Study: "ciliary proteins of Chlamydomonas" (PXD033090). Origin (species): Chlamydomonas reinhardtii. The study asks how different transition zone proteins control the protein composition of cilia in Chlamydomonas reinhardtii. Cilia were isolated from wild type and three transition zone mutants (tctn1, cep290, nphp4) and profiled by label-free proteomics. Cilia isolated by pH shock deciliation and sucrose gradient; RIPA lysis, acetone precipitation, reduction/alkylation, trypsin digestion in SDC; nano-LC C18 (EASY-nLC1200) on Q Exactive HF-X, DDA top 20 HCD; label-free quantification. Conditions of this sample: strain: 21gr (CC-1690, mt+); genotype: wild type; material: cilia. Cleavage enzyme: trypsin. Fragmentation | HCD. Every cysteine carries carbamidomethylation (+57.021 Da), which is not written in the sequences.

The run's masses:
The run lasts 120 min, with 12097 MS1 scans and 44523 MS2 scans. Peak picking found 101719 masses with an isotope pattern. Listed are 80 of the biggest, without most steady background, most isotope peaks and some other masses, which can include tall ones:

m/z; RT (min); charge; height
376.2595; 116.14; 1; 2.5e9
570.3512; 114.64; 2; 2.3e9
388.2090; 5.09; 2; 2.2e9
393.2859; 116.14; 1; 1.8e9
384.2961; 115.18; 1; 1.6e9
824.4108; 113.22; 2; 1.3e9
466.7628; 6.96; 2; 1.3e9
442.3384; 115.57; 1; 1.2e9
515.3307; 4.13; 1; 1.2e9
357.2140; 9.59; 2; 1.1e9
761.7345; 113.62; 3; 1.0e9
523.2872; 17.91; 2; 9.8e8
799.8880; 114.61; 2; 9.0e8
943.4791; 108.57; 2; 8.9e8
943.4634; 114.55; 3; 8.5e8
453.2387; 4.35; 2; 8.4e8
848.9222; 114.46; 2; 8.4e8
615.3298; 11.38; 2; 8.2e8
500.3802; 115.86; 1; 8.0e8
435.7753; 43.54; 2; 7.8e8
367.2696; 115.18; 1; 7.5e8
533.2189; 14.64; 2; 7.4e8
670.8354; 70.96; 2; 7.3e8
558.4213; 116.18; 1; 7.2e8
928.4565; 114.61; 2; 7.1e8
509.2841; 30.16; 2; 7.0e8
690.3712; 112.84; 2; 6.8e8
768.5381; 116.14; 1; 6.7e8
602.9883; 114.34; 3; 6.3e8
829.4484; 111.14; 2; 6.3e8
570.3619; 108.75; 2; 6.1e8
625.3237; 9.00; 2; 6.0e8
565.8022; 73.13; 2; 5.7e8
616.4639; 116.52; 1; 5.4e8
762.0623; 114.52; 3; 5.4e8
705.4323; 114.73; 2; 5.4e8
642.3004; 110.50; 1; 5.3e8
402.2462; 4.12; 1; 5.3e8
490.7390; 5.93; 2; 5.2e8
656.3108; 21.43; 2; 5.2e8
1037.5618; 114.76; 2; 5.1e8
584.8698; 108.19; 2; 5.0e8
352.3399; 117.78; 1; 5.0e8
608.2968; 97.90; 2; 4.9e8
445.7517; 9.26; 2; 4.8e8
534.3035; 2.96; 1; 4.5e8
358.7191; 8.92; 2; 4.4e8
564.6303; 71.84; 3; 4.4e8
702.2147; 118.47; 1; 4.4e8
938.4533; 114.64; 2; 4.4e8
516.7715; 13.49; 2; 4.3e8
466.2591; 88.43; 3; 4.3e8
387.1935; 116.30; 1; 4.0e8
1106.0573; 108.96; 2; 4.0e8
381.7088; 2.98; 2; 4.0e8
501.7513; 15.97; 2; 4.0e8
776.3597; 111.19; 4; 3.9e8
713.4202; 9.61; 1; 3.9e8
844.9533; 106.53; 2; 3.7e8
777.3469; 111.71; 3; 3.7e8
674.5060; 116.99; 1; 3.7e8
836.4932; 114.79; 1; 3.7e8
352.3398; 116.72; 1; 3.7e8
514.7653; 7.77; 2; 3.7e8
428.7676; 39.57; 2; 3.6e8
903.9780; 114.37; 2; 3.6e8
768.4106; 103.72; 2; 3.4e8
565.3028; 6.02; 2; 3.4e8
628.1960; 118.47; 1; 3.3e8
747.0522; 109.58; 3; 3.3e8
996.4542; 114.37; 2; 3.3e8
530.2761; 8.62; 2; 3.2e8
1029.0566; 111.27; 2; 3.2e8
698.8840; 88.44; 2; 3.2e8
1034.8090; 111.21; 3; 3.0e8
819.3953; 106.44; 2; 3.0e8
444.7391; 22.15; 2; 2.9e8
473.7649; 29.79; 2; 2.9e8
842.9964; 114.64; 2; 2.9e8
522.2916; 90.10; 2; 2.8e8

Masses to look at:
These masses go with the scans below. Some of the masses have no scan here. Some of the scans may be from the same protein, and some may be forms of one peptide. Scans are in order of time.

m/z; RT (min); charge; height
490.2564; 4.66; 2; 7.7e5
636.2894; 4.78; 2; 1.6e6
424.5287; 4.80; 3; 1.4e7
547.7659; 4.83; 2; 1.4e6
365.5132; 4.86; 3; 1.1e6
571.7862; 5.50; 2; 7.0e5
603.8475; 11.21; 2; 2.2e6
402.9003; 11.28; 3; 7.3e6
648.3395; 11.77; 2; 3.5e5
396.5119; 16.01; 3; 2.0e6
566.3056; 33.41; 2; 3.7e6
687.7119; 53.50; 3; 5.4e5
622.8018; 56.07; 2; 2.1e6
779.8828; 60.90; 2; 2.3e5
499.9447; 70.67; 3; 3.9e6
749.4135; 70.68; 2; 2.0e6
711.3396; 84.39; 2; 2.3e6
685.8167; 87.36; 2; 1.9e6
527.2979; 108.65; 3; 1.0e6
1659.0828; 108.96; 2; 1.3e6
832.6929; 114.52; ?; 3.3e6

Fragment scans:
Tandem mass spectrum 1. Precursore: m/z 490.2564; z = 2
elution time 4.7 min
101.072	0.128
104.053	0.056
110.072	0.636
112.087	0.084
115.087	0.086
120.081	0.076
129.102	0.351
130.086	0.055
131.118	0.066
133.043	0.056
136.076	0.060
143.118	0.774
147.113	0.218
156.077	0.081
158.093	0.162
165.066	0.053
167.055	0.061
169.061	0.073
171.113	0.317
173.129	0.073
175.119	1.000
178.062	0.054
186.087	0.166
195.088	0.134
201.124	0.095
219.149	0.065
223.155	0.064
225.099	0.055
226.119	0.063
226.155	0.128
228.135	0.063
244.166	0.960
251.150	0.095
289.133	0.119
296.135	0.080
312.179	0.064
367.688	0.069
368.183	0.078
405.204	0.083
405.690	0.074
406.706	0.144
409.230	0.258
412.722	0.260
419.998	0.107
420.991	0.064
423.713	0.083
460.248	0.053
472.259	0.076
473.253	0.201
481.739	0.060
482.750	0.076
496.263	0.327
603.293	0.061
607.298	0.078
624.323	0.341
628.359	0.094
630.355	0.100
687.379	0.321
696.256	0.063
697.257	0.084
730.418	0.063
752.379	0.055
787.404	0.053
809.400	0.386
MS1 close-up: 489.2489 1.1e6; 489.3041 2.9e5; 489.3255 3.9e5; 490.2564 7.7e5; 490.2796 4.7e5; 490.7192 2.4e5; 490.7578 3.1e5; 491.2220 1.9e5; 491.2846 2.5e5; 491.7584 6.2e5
Annotation: {"Imm-Q": 101.072, "Imm-H": 110.072, "Imm-R-NH3": 112.087, "a2": 143.118, "y1-NH3": 158.093, "b2": 171.113, "y1": 175.119, "int. GQ": 186.087, "b3": 228.135, "y2": 312.179, "y6-H2O^2+": 367.688, "y6-NH3^2+": 368.183, "y7^2+": 405.204, "y3": 409.230, "parent-NH3^2+": 481.739, "y4": 496.263, "y5-NH3": 607.298, "y5": 624.323, "y6": 752.379, "y7": 809.400}
Peptide call: GLGQQSPHR [99%]
Source protein: UspA domain-containing protein (CHLRE_10g449700v5, A0A2K3DB40)

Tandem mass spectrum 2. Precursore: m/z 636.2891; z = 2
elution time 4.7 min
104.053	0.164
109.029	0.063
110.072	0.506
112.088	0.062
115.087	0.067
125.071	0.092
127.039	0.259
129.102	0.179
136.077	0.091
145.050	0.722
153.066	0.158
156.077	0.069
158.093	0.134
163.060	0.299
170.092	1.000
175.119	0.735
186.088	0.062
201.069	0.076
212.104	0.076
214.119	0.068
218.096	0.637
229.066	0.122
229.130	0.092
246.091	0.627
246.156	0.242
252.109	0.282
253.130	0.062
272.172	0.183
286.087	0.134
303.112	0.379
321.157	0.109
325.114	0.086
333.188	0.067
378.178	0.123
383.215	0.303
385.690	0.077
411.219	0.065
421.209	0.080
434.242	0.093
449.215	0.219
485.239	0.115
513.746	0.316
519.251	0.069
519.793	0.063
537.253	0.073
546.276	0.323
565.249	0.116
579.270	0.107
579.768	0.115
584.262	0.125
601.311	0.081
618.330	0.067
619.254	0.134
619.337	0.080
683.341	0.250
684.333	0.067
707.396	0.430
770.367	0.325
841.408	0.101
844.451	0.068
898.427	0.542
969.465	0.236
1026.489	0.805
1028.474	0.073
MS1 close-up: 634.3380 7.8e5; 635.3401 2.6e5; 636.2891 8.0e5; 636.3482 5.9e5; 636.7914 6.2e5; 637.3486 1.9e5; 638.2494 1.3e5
Annotation: {"Imm-M": 104.053, "Imm-H": 110.072, "Imm-R-NH3": 112.088, "Imm-Y": 136.077, "y1-NH3": 158.093, "y1": 175.119, "int. GAG": 186.088, "a2": 218.096, "b2-NH3": 229.066, "y2-NH3": 229.130, "b2": 246.091, "y2": 246.156, "b3-NH3": 286.087, "b3": 303.112, "y3": 383.215, "y6^2+": 385.690, "y7^2+": 421.209, "y9^2+": 485.239, "y10^2+": 513.746, "y4": 546.276, "y11^2+": 579.270, "y11^2+ isotope": 579.768, "y5": 683.341, "y6": 770.367, "y7": 841.408, "y8": 898.427, "y9": 969.465, "y10": 1026.489}
Peptide call: NMGAGASHYHAR [99%]
Source protein: Uncharacterized protein (CHLRE_12g496100v5, A8JGP1)

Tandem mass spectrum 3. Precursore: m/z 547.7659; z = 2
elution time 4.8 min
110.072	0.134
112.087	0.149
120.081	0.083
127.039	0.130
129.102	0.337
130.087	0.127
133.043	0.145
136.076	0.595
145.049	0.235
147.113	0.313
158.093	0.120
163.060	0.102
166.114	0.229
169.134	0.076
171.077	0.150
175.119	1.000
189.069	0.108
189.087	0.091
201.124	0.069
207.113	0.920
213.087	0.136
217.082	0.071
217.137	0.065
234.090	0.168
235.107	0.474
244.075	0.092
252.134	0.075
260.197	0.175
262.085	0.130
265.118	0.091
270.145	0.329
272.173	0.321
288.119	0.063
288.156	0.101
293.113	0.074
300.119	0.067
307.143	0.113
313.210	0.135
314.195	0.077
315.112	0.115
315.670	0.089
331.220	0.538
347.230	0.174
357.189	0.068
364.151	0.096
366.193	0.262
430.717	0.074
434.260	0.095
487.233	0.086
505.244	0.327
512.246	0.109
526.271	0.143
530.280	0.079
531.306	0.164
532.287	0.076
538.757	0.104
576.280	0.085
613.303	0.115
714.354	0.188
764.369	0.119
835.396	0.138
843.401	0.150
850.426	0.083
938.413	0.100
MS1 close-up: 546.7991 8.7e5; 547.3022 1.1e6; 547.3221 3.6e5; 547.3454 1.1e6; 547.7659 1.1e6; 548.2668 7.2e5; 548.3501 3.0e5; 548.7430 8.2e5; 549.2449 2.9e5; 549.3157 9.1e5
Annotation: {"Imm-R-NH3": 112.087, "Imm-Y": 136.076, "y1-NH3": 158.093, "int. TS-H2O": 171.077, "y1": 175.119, "int. TS": 189.087, "a2": 207.113, "int. PD": 213.087, "b2": 235.107, "int. YE-CO": 265.118, "int. YE": 293.113, "int. SPD": 300.119, "y2-H2O": 313.210, "y2-NH3": 314.195, "y5^2+": 315.670, "y2": 331.220, "y6-H2O^2+": 357.189, "b3": 364.151, "y6^2+": 366.193, "y7^2+": 430.717, "y8^2+": 512.246, "y4-NH3": 526.271, "parent-H2O^2+": 538.757, "y5-NH3": 613.303, "y6-NH3": 714.354, "y7-NH3": 843.401}
Peptide call: AYETSPDRR [99%]
Source protein: Uncharacterized protein (CHLRE_12g496100v5, A8JGP1)

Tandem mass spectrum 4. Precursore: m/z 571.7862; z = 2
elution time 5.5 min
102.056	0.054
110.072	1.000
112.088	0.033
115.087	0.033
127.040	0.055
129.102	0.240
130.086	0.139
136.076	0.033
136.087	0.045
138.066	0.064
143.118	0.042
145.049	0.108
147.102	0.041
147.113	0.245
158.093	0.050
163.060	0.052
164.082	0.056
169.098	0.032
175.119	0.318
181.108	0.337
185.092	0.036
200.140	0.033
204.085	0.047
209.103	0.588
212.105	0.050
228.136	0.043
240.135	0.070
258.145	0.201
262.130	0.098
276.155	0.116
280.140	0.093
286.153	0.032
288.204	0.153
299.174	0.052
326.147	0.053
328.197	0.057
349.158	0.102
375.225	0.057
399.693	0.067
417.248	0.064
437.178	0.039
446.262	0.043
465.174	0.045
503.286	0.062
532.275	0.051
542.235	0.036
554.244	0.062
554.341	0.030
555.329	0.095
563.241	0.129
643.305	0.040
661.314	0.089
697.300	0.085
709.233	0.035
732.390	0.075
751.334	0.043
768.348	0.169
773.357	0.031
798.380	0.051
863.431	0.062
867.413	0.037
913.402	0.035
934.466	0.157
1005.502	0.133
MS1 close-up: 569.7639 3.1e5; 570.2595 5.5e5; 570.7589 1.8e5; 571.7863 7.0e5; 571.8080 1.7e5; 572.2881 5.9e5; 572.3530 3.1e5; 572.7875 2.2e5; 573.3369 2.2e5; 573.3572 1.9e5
Annotation: {"Imm-E": 102.056, "Imm-H": 110.072, "y1-H2O": 129.102, "y1-NH3": 130.086, "y1": 147.113, "a2": 181.108, "b2": 209.103, "int. GAV": 228.136, "y2-H2O": 258.145, "b3-H2O": 262.130, "y2": 276.155, "b3": 280.140, "b7^2+": 349.158, "y3": 375.225, "y4": 446.262, "y5": 503.286, "y7": 732.390, "b8": 768.348, "y8": 863.431, "b9": 867.413, "y9": 934.466, "y10": 1005.502}
Peptide call: HAAMTQGAVEK [99%]
Source protein: Corrinoid adenosyltransferase MMAB (CHLRE_01g005850v5, A0A2K3E513)

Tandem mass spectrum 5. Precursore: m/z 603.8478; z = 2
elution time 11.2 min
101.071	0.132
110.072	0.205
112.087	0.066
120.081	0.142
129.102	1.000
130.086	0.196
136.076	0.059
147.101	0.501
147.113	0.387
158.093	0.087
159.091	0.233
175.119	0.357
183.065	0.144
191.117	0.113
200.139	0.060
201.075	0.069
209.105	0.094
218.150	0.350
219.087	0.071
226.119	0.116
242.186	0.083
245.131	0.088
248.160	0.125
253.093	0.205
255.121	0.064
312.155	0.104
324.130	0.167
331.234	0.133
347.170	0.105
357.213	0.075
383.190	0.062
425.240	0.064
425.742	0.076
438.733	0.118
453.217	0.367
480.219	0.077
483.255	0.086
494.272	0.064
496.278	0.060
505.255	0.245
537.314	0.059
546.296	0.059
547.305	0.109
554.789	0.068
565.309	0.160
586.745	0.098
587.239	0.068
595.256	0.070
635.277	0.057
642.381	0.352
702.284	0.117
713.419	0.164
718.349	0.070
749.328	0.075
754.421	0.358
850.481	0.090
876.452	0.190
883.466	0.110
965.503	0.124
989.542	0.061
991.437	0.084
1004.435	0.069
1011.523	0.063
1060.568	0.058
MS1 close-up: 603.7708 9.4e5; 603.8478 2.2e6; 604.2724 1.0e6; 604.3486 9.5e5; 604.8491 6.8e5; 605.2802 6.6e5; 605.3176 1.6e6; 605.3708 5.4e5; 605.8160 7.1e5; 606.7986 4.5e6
Annotation: {"Imm-H": 110.072, "y1-H2O": 129.102, "y1-NH3": 130.086, "y1": 147.113, "y2-H2O": 200.139, "y2": 218.150, "b2": 242.186, "int. PVD": 312.155, "int. DHA": 324.130, "y3": 331.234, "b3": 357.213, "int. APVD": 383.190, "int. PVDI": 425.240, "y8^2+": 425.742, "b8^2+": 438.733, "y9^2+": 483.255, "b4": 494.272, "int. PVDIA": 496.278, "a5": 537.314, "y10^2+": 547.305, "b5": 565.309, "y6": 642.381, "y7": 713.419, "y8": 850.481, "b8": 876.452, "y9": 965.503, "b9": 989.542, "b10": 1060.568}
Peptide call: LKDHAPVDIAK [99%]
Source protein: Uncharacterized protein (CHLRE_12g496100v5, A8JGP1)

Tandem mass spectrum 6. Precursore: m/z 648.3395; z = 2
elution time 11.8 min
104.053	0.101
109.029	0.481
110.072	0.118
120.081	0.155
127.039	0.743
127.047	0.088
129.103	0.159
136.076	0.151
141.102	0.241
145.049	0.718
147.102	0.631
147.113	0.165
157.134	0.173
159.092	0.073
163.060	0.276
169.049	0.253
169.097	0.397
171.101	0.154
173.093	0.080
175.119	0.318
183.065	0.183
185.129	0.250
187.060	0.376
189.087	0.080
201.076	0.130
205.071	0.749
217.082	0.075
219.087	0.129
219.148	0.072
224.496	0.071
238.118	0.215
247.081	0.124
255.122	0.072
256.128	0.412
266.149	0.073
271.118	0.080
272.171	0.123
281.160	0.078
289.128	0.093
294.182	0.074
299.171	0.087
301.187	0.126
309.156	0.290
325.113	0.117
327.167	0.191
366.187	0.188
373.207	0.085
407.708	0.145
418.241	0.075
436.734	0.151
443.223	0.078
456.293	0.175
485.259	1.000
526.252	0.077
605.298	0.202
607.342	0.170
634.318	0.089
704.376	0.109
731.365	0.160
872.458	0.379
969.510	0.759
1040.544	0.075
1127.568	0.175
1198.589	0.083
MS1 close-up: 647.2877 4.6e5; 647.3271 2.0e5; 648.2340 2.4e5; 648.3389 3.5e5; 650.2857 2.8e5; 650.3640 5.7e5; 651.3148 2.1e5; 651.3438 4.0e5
Annotation: {"a2": 141.102, "b2": 169.097, "y1": 175.119, "b3-H2O": 238.118, "b3": 256.128, "int. APP": 266.149, "a4": 299.171, "b4-H2O": 309.156, "b4": 327.167, "y10^2+": 436.734, "y11^2+": 485.259, "y7": 605.298, "y8": 704.376, "y10": 872.458, "y11": 969.510, "y12": 1040.544, "y13": 1127.568}
Peptide call: PASAPPAVSGSGAAR [99%]
Source protein: UspA domain-containing protein (CHLRE_10g449700v5, A0A2K3DB40)

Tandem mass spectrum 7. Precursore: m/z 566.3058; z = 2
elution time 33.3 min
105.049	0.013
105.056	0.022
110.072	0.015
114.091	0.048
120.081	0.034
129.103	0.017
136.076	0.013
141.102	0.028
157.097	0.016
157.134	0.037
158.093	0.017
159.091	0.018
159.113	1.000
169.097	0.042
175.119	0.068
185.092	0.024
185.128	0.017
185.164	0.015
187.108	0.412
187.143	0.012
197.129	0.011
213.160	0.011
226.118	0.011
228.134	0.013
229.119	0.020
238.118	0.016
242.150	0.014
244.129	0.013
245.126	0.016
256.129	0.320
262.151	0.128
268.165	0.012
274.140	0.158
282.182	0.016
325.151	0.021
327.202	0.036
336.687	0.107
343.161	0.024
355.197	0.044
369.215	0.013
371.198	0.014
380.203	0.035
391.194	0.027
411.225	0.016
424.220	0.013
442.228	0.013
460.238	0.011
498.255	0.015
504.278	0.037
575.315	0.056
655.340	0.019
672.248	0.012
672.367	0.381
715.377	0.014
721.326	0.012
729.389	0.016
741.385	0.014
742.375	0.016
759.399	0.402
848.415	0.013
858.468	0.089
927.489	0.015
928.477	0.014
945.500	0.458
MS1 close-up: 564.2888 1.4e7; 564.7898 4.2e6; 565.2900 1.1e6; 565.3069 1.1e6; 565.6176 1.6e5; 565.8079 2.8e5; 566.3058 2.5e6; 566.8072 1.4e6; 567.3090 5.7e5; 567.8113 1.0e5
Annotation: {"int. SP-CO": 157.097, "int. AL-CO": 157.134, "y1-NH3": 158.093, "a2": 159.113, "b2-H2O": 169.097, "y1": 175.119, "int. SP": 185.092, "int. AL": 185.128, "b2": 187.108, "y2-NH3": 245.126, "b3-H2O": 256.129, "y2": 262.151, "b3": 274.140, "int. PAL": 282.182, "y6^2+": 336.687, "b4-H2O": 355.197, "int. SPAL": 369.215, "y7-H2O^2+": 371.198, "y7^2+": 380.203, "y3": 391.194, "int. PALE": 411.225, "b5-H2O": 442.228, "b5": 460.238, "int. PALES": 498.255, "y4": 504.278, "y5": 575.315, "y6-NH3": 655.340, "y6": 672.367, "y7-H2O": 741.385, "y7-NH3": 742.375, "y7": 759.399, "y8": 858.468, "y9-H2O": 927.489, "y9-NH3": 928.477, "y9": 945.500}
Peptide call: SVSVSPALESR [99%]
Source protein: Uncharacterized protein (CHLRE_12g496100v5, A8JGP1)

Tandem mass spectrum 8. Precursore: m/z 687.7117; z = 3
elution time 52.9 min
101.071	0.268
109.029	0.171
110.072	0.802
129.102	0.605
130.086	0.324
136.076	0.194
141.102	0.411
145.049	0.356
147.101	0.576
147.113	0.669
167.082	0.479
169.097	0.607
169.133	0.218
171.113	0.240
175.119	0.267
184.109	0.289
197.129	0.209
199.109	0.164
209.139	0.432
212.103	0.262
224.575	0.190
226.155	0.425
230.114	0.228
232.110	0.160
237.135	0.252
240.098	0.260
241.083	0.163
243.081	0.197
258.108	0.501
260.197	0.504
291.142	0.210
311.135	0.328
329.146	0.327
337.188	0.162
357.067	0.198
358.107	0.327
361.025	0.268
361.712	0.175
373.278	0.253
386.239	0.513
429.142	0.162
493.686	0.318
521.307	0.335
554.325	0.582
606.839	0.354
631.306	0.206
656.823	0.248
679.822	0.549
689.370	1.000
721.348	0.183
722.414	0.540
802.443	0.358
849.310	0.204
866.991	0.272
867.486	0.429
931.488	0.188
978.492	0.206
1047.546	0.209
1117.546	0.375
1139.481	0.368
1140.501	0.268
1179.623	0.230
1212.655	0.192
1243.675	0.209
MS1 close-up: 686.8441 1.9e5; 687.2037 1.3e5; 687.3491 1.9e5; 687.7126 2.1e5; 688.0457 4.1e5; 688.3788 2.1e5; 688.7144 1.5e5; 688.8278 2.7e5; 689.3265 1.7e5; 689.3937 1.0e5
Annotation: none
Peptide call: no reliable match

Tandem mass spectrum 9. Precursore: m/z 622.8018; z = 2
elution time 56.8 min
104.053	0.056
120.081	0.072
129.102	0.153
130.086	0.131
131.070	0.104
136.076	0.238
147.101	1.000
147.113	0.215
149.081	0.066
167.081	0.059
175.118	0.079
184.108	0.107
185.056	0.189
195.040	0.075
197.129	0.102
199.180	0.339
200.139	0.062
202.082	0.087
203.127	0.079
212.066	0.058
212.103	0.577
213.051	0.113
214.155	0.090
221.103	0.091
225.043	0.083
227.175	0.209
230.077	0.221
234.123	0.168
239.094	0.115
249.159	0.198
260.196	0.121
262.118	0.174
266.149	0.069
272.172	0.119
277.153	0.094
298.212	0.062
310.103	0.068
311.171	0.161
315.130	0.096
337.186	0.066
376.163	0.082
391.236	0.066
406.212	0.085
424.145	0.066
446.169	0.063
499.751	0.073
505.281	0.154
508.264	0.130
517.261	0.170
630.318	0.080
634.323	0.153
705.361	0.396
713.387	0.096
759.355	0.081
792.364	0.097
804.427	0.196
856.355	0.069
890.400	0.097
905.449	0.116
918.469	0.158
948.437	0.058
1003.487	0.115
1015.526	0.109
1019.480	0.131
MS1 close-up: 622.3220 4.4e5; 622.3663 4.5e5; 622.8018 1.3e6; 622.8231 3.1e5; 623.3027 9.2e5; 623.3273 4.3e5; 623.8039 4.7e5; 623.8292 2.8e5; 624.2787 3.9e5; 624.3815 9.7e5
Annotation: {"Imm-M": 104.053, "y1-H2O": 129.102, "y1-NH3": 130.086, "y1": 147.113, "a2": 202.082, "b2-H2O": 212.066, "b2-NH3": 213.051, "b2": 230.077, "y2": 260.196, "b3-NH3": 310.103, "int. PNV": 311.171, "int. AEN": 315.130, "y3": 391.236, "b4-NH3": 424.145, "int. AENM": 446.169, "y9-NH3^2+": 499.751, "y4": 505.281, "y9^2+": 508.264, "y5": 634.323, "y6": 705.361, "y7": 804.427, "y8": 918.469, "y9": 1015.526}
Peptide call: DNPNVAENMLK [99%]
Source protein: Dynein regulatory complex protein 9 (CHLRE_01g025450v5, A0A2K3E6B1)

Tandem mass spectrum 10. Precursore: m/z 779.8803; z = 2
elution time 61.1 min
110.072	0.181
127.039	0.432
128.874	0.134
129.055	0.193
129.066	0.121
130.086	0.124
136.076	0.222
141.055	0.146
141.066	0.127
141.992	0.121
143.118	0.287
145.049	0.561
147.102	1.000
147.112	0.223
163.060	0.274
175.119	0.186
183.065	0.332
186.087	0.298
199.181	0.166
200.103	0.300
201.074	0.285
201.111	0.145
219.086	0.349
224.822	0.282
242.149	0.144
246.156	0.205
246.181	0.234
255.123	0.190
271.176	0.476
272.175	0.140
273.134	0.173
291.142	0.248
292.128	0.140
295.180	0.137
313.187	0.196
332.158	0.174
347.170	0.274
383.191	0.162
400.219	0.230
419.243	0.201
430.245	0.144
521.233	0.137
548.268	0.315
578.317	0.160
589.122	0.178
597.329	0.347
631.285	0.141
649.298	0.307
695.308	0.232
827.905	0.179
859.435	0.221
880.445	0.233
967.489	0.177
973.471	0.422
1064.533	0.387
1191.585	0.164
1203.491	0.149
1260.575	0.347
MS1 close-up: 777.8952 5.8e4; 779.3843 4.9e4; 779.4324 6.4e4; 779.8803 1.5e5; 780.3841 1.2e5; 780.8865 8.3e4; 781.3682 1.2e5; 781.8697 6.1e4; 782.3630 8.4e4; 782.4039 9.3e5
Annotation: {"b2": 129.066, "y1-NH3": 130.086, "y1": 147.112, "b3": 186.087, "y2": 246.181, "y4": 521.233, "y6-H2O": 631.285, "y6": 649.298, "y8": 859.435, "b12": 967.489, "y10": 973.471, "y13": 1260.575}
Peptide call: AGGIGTEGGPLGACDVK [99%]
Source protein: UspA domain-containing protein (CHLRE_10g449700v5, A0A2K3DB40)

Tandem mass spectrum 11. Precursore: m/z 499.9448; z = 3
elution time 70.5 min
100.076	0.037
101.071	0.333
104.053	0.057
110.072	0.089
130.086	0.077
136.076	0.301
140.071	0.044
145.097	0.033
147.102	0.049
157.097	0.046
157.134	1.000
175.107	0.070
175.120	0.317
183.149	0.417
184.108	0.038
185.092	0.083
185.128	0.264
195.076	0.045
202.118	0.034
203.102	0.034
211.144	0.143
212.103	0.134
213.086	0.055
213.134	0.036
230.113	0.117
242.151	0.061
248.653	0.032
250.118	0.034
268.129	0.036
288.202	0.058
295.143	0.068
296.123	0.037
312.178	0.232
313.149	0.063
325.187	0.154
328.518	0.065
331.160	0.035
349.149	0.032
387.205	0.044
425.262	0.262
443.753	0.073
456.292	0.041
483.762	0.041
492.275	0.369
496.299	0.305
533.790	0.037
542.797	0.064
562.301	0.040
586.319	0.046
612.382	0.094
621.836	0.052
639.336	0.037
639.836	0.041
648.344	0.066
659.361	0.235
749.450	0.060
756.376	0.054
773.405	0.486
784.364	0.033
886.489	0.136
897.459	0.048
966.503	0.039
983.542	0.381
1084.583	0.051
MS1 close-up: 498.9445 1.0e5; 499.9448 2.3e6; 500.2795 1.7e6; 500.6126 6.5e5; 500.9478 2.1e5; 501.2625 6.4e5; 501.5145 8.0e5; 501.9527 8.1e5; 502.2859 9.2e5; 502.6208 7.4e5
Annotation: {"Imm-Q": 101.071, "Imm-H": 110.072, "Imm-Y": 136.076, "a2": 157.134, "int. TT-CO": 175.107, "y1": 175.120, "int. PI-CO": 183.149, "int. TT-H2O": 185.092, "b2": 185.128, "int. QT-CO": 202.118, "int. TT": 203.102, "int. PI": 211.144, "int. QT-H2O": 212.103, "y3^2+": 213.134, "int. QT": 230.113, "int. LQ": 242.151, "y4^2+": 248.653, "y2": 312.178, "int. QTT-H2O": 313.149, "int. PIN": 325.187, "int. QTT": 331.160, "int. NYA": 349.149, "y6^2+": 387.205, "y3": 425.262, "y8-NH3^2+": 483.762, "y8^2+": 492.275, "y4": 496.299, "y9-H2O^2+": 533.790, "y9^2+": 542.797, "y11-H2O^2+": 648.344, "y5": 659.361, "y6-NH3": 756.376, "y6": 773.405, "y7": 886.489, "y8": 983.542, "y9": 1084.583}
Peptide call: ALQTTPINYAIHR [99%]
Source protein: Uncharacterized protein (CHLRE_12g496100v5, A8JGP1)

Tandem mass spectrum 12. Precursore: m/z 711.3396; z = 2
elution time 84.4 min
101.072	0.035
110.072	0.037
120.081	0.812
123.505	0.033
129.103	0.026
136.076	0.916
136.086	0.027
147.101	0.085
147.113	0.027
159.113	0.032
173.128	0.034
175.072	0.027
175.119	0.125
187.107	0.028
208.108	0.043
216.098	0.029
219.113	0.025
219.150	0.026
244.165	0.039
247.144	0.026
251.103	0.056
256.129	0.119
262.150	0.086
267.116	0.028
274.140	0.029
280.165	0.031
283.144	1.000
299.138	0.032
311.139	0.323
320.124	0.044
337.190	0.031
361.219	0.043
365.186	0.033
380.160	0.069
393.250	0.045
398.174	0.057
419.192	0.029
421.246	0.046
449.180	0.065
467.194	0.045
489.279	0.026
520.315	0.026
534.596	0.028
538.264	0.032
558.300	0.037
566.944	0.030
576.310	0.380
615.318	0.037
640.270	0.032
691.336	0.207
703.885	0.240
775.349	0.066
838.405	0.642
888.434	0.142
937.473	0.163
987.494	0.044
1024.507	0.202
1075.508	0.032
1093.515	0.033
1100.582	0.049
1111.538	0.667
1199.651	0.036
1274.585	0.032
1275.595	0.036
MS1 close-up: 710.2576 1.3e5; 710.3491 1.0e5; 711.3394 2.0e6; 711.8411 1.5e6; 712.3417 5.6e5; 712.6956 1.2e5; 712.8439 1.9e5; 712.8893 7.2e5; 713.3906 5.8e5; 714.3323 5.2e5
Annotation: {"Imm-Q": 101.072, "Imm-F": 120.081, "Imm-Y": 136.076, "int. SV-CO": 159.113, "int. SS": 175.072, "y1": 175.119, "int. SV": 187.107, "int. SQ": 216.098, "int. VF-CO": 219.150, "int. VF": 247.144, "int. YS": 251.103, "int. SSV-H2O": 256.129, "y2": 262.150, "int. SSV": 274.140, "a2": 283.144, "b2": 311.139, "y3": 361.219, "b3-H2O": 380.160, "b3": 398.174, "b4-H2O": 467.194, "y4": 489.279, "y5-H2O": 558.300, "y5": 576.310, "y6": 691.336, "y7": 838.405, "y8": 937.473, "y9": 1024.507, "y10": 1111.538}
Peptide call: FYSSVFDSQVSR [99%]
Source protein: Uncharacterized protein (CHLRE_12g496100v5, A8JGP1)

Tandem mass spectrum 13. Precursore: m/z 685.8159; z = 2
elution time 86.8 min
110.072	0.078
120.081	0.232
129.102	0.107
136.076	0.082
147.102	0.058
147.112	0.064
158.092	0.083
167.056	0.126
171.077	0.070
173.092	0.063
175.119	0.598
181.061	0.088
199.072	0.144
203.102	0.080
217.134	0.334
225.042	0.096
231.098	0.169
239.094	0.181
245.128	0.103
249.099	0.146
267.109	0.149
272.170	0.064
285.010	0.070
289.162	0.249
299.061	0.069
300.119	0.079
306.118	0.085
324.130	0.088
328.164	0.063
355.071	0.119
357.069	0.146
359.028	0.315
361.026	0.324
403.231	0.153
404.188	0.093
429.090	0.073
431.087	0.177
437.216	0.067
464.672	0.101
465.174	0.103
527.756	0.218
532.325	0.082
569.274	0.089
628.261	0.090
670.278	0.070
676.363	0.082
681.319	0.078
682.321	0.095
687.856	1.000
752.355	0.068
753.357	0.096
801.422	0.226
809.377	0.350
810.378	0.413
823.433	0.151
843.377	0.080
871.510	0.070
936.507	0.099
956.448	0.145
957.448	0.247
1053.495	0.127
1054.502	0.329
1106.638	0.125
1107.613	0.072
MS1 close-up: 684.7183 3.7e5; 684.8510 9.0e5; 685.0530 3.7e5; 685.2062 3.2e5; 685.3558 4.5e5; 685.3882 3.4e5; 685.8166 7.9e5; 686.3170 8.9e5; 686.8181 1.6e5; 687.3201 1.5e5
Annotation: {"Imm-F": 120.081, "Imm-Y": 136.076, "y1-NH3": 158.092, "y1": 175.119, "b2-H2O": 199.072, "b3-H2O": 300.119, "y3": 403.231, "y5": 681.319, "y6": 752.355, "y7": 809.377, "y8": 956.448, "y9": 1053.495}
Peptide call: ESTPFGAYDIDR [99%]
Source protein: Uncharacterized protein (CHLRE_12g496100v5, A8JGP1)

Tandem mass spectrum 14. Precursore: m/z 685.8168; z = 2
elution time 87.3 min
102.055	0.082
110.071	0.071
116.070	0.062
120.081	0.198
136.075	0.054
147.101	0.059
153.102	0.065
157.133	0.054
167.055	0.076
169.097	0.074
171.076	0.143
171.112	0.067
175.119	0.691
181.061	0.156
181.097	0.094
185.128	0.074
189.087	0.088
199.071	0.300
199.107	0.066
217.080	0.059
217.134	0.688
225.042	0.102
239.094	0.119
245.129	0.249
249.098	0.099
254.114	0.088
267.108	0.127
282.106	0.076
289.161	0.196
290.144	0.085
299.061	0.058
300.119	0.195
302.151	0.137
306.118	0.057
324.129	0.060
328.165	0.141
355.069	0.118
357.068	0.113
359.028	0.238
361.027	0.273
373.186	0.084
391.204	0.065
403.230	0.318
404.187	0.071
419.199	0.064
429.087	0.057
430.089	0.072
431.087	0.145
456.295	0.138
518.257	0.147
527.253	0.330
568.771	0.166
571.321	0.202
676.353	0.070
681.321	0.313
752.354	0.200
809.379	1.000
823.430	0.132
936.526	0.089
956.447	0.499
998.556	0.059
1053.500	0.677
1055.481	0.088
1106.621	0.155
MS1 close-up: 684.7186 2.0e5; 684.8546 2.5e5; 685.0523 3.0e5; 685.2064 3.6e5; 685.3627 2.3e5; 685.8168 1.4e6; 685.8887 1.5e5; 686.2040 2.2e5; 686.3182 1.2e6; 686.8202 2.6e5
Same precursor as scan 13. Recurring here: scan 13's y1, y3, y5, y6, y7, y8 and y9.
Annotation: {"a1": 102.055, "Imm-F": 120.081, "Imm-Y": 136.075, "int. TP-CO": 171.112, "y1": 175.119, "int. TP-H2O": 181.097, "a2": 189.087, "b2-H2O": 199.071, "int. TP": 199.107, "b2": 217.080, "int. PF-CO": 217.134, "int. PF": 245.129, "y2": 290.144, "b3-H2O": 300.119, "int. PFG": 302.151, "int. PFGA": 373.186, "y3": 403.230, "y4": 518.257, "y9^2+": 527.253, "y10-H2O^2+": 568.771, "y5": 681.321, "y6": 752.354, "y7": 809.379, "y8": 956.447, "y9": 1053.500}
Peptide call: ESTPFGAYDIDR [99%]
Source protein: Uncharacterized protein (CHLRE_12g496100v5, A8JGP1)

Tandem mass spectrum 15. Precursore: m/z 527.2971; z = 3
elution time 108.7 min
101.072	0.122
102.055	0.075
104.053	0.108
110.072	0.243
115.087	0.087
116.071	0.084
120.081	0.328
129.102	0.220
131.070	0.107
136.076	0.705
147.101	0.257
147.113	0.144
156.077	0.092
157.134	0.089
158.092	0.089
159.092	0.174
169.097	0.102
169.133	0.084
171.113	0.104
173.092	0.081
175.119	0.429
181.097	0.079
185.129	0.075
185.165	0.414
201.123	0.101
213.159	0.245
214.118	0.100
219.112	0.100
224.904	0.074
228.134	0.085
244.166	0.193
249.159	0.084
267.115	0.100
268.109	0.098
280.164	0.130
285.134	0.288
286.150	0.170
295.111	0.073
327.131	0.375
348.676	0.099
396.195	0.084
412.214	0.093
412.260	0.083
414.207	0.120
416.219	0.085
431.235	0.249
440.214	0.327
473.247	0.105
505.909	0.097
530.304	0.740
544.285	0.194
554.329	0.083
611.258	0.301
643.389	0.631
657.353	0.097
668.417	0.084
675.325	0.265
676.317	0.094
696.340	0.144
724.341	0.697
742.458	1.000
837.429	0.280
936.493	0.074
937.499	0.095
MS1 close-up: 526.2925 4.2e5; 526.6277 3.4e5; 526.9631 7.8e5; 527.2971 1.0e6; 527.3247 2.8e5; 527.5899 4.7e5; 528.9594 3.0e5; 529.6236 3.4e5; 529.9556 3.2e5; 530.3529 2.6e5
Annotation: {"Imm-Q": 101.072, "Imm-H": 110.072, "Imm-F": 120.081, "y1-NH3": 158.092, "y1": 175.119, "int. IV-CO": 185.165, "int. IV": 213.159, "int. NL": 228.134, "b2": 285.134, "y2-NH3": 286.150, "int. PDN": 327.131, "y3-NH3": 414.207, "y3": 431.235, "int. PDNL": 440.214, "y4": 530.304, "b5": 611.258, "y5": 643.389, "b6": 724.341, "y6": 742.458, "b7": 837.429, "b8": 936.493, "b8 isotope": 937.499}
Peptide call: FHPDNLIVIVQQR with an M+1 precursor [99%]
Source protein: UspA domain-containing protein (CHLRE_10g449700v5, A0A2K3DB40)

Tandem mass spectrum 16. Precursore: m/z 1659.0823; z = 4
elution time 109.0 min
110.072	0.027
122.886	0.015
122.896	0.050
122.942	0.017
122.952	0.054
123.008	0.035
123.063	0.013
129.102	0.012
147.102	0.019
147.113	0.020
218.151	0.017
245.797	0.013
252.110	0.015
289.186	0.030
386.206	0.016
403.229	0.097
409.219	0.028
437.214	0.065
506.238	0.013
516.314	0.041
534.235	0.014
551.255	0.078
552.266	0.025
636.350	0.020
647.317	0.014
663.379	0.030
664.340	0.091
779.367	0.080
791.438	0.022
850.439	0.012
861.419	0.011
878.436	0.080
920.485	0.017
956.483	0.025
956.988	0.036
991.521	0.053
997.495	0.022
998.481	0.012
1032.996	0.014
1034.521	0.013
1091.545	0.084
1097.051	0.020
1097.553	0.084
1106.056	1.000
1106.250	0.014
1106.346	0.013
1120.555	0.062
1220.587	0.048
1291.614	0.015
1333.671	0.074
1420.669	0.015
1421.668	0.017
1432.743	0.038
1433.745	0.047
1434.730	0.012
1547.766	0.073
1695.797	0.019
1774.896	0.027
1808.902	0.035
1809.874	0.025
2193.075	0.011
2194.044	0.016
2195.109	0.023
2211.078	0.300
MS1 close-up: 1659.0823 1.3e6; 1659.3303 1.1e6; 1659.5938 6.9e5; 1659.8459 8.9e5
Annotation: none
Peptide call: no confident match

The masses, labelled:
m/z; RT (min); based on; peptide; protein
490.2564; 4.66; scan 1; GLGQQSPHR; UspA domain-containing protein (A0A2K3DB40)
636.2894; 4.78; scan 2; NMGAGASHYHAR; Uncharacterized protein (A8JGP1)
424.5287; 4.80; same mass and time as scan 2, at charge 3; NMGAGASHYHAR; Uncharacterized protein (A8JGP1)
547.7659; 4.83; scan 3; AYETSPDRR; Uncharacterized protein (A8JGP1)
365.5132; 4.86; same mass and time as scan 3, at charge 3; AYETSPDRR; Uncharacterized protein (A8JGP1)
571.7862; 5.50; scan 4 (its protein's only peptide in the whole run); HAAMTQGAVEK; Corrinoid adenosyltransferase MMAB (A0A2K3E513) (rests on one peptide)
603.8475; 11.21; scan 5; LKDHAPVDIAK; Uncharacterized protein (A8JGP1)
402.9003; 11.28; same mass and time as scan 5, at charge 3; LKDHAPVDIAK; Uncharacterized protein (A8JGP1)
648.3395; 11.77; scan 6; PASAPPAVSGSGAAR; UspA domain-containing protein (A0A2K3DB40)
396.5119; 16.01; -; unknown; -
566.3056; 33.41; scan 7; SVSVSPALESR; Uncharacterized protein (A8JGP1)
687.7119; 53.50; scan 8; unknown; -
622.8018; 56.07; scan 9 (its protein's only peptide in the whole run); DNPNVAENMLK; Dynein regulatory complex protein 9 (A0A2K3E6B1) (rests on one peptide)
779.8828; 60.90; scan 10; AGGIGTEGGPLGACDVK; UspA domain-containing protein (A0A2K3DB40)
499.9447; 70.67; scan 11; ALQTTPINYAIHR; Uncharacterized protein (A8JGP1)
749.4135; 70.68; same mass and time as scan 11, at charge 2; ALQTTPINYAIHR; Uncharacterized protein (A8JGP1)
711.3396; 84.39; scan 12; FYSSVFDSQVSR; Uncharacterized protein (A8JGP1)
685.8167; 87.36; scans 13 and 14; ESTPFGAYDIDR; Uncharacterized protein (A8JGP1)
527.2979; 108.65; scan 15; FHPDNLIVIVQQR with an M+1 precursor; UspA domain-containing protein (A0A2K3DB40)
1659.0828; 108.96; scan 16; unknown; -
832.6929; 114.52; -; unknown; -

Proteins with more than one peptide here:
- Scans 1, 6, 10 and 15: 4 peptides of UspA domain-containing protein (CHLRE_10g449700v5, A0A2K3DB40). These scans cover residues 842-854, 1106-1114, 1135-1149 and 1153-1169 of its 1735 residues.
- Scans 2, 3, 5, 7, 11, 12, 13 and 14: 7 peptides of Uncharacterized protein (CHLRE_12g496100v5, A8JGP1). These scans cover residues 49-60, 76-87, 106-129, 175-186, 206-216 and 271-279 of its 281 residues.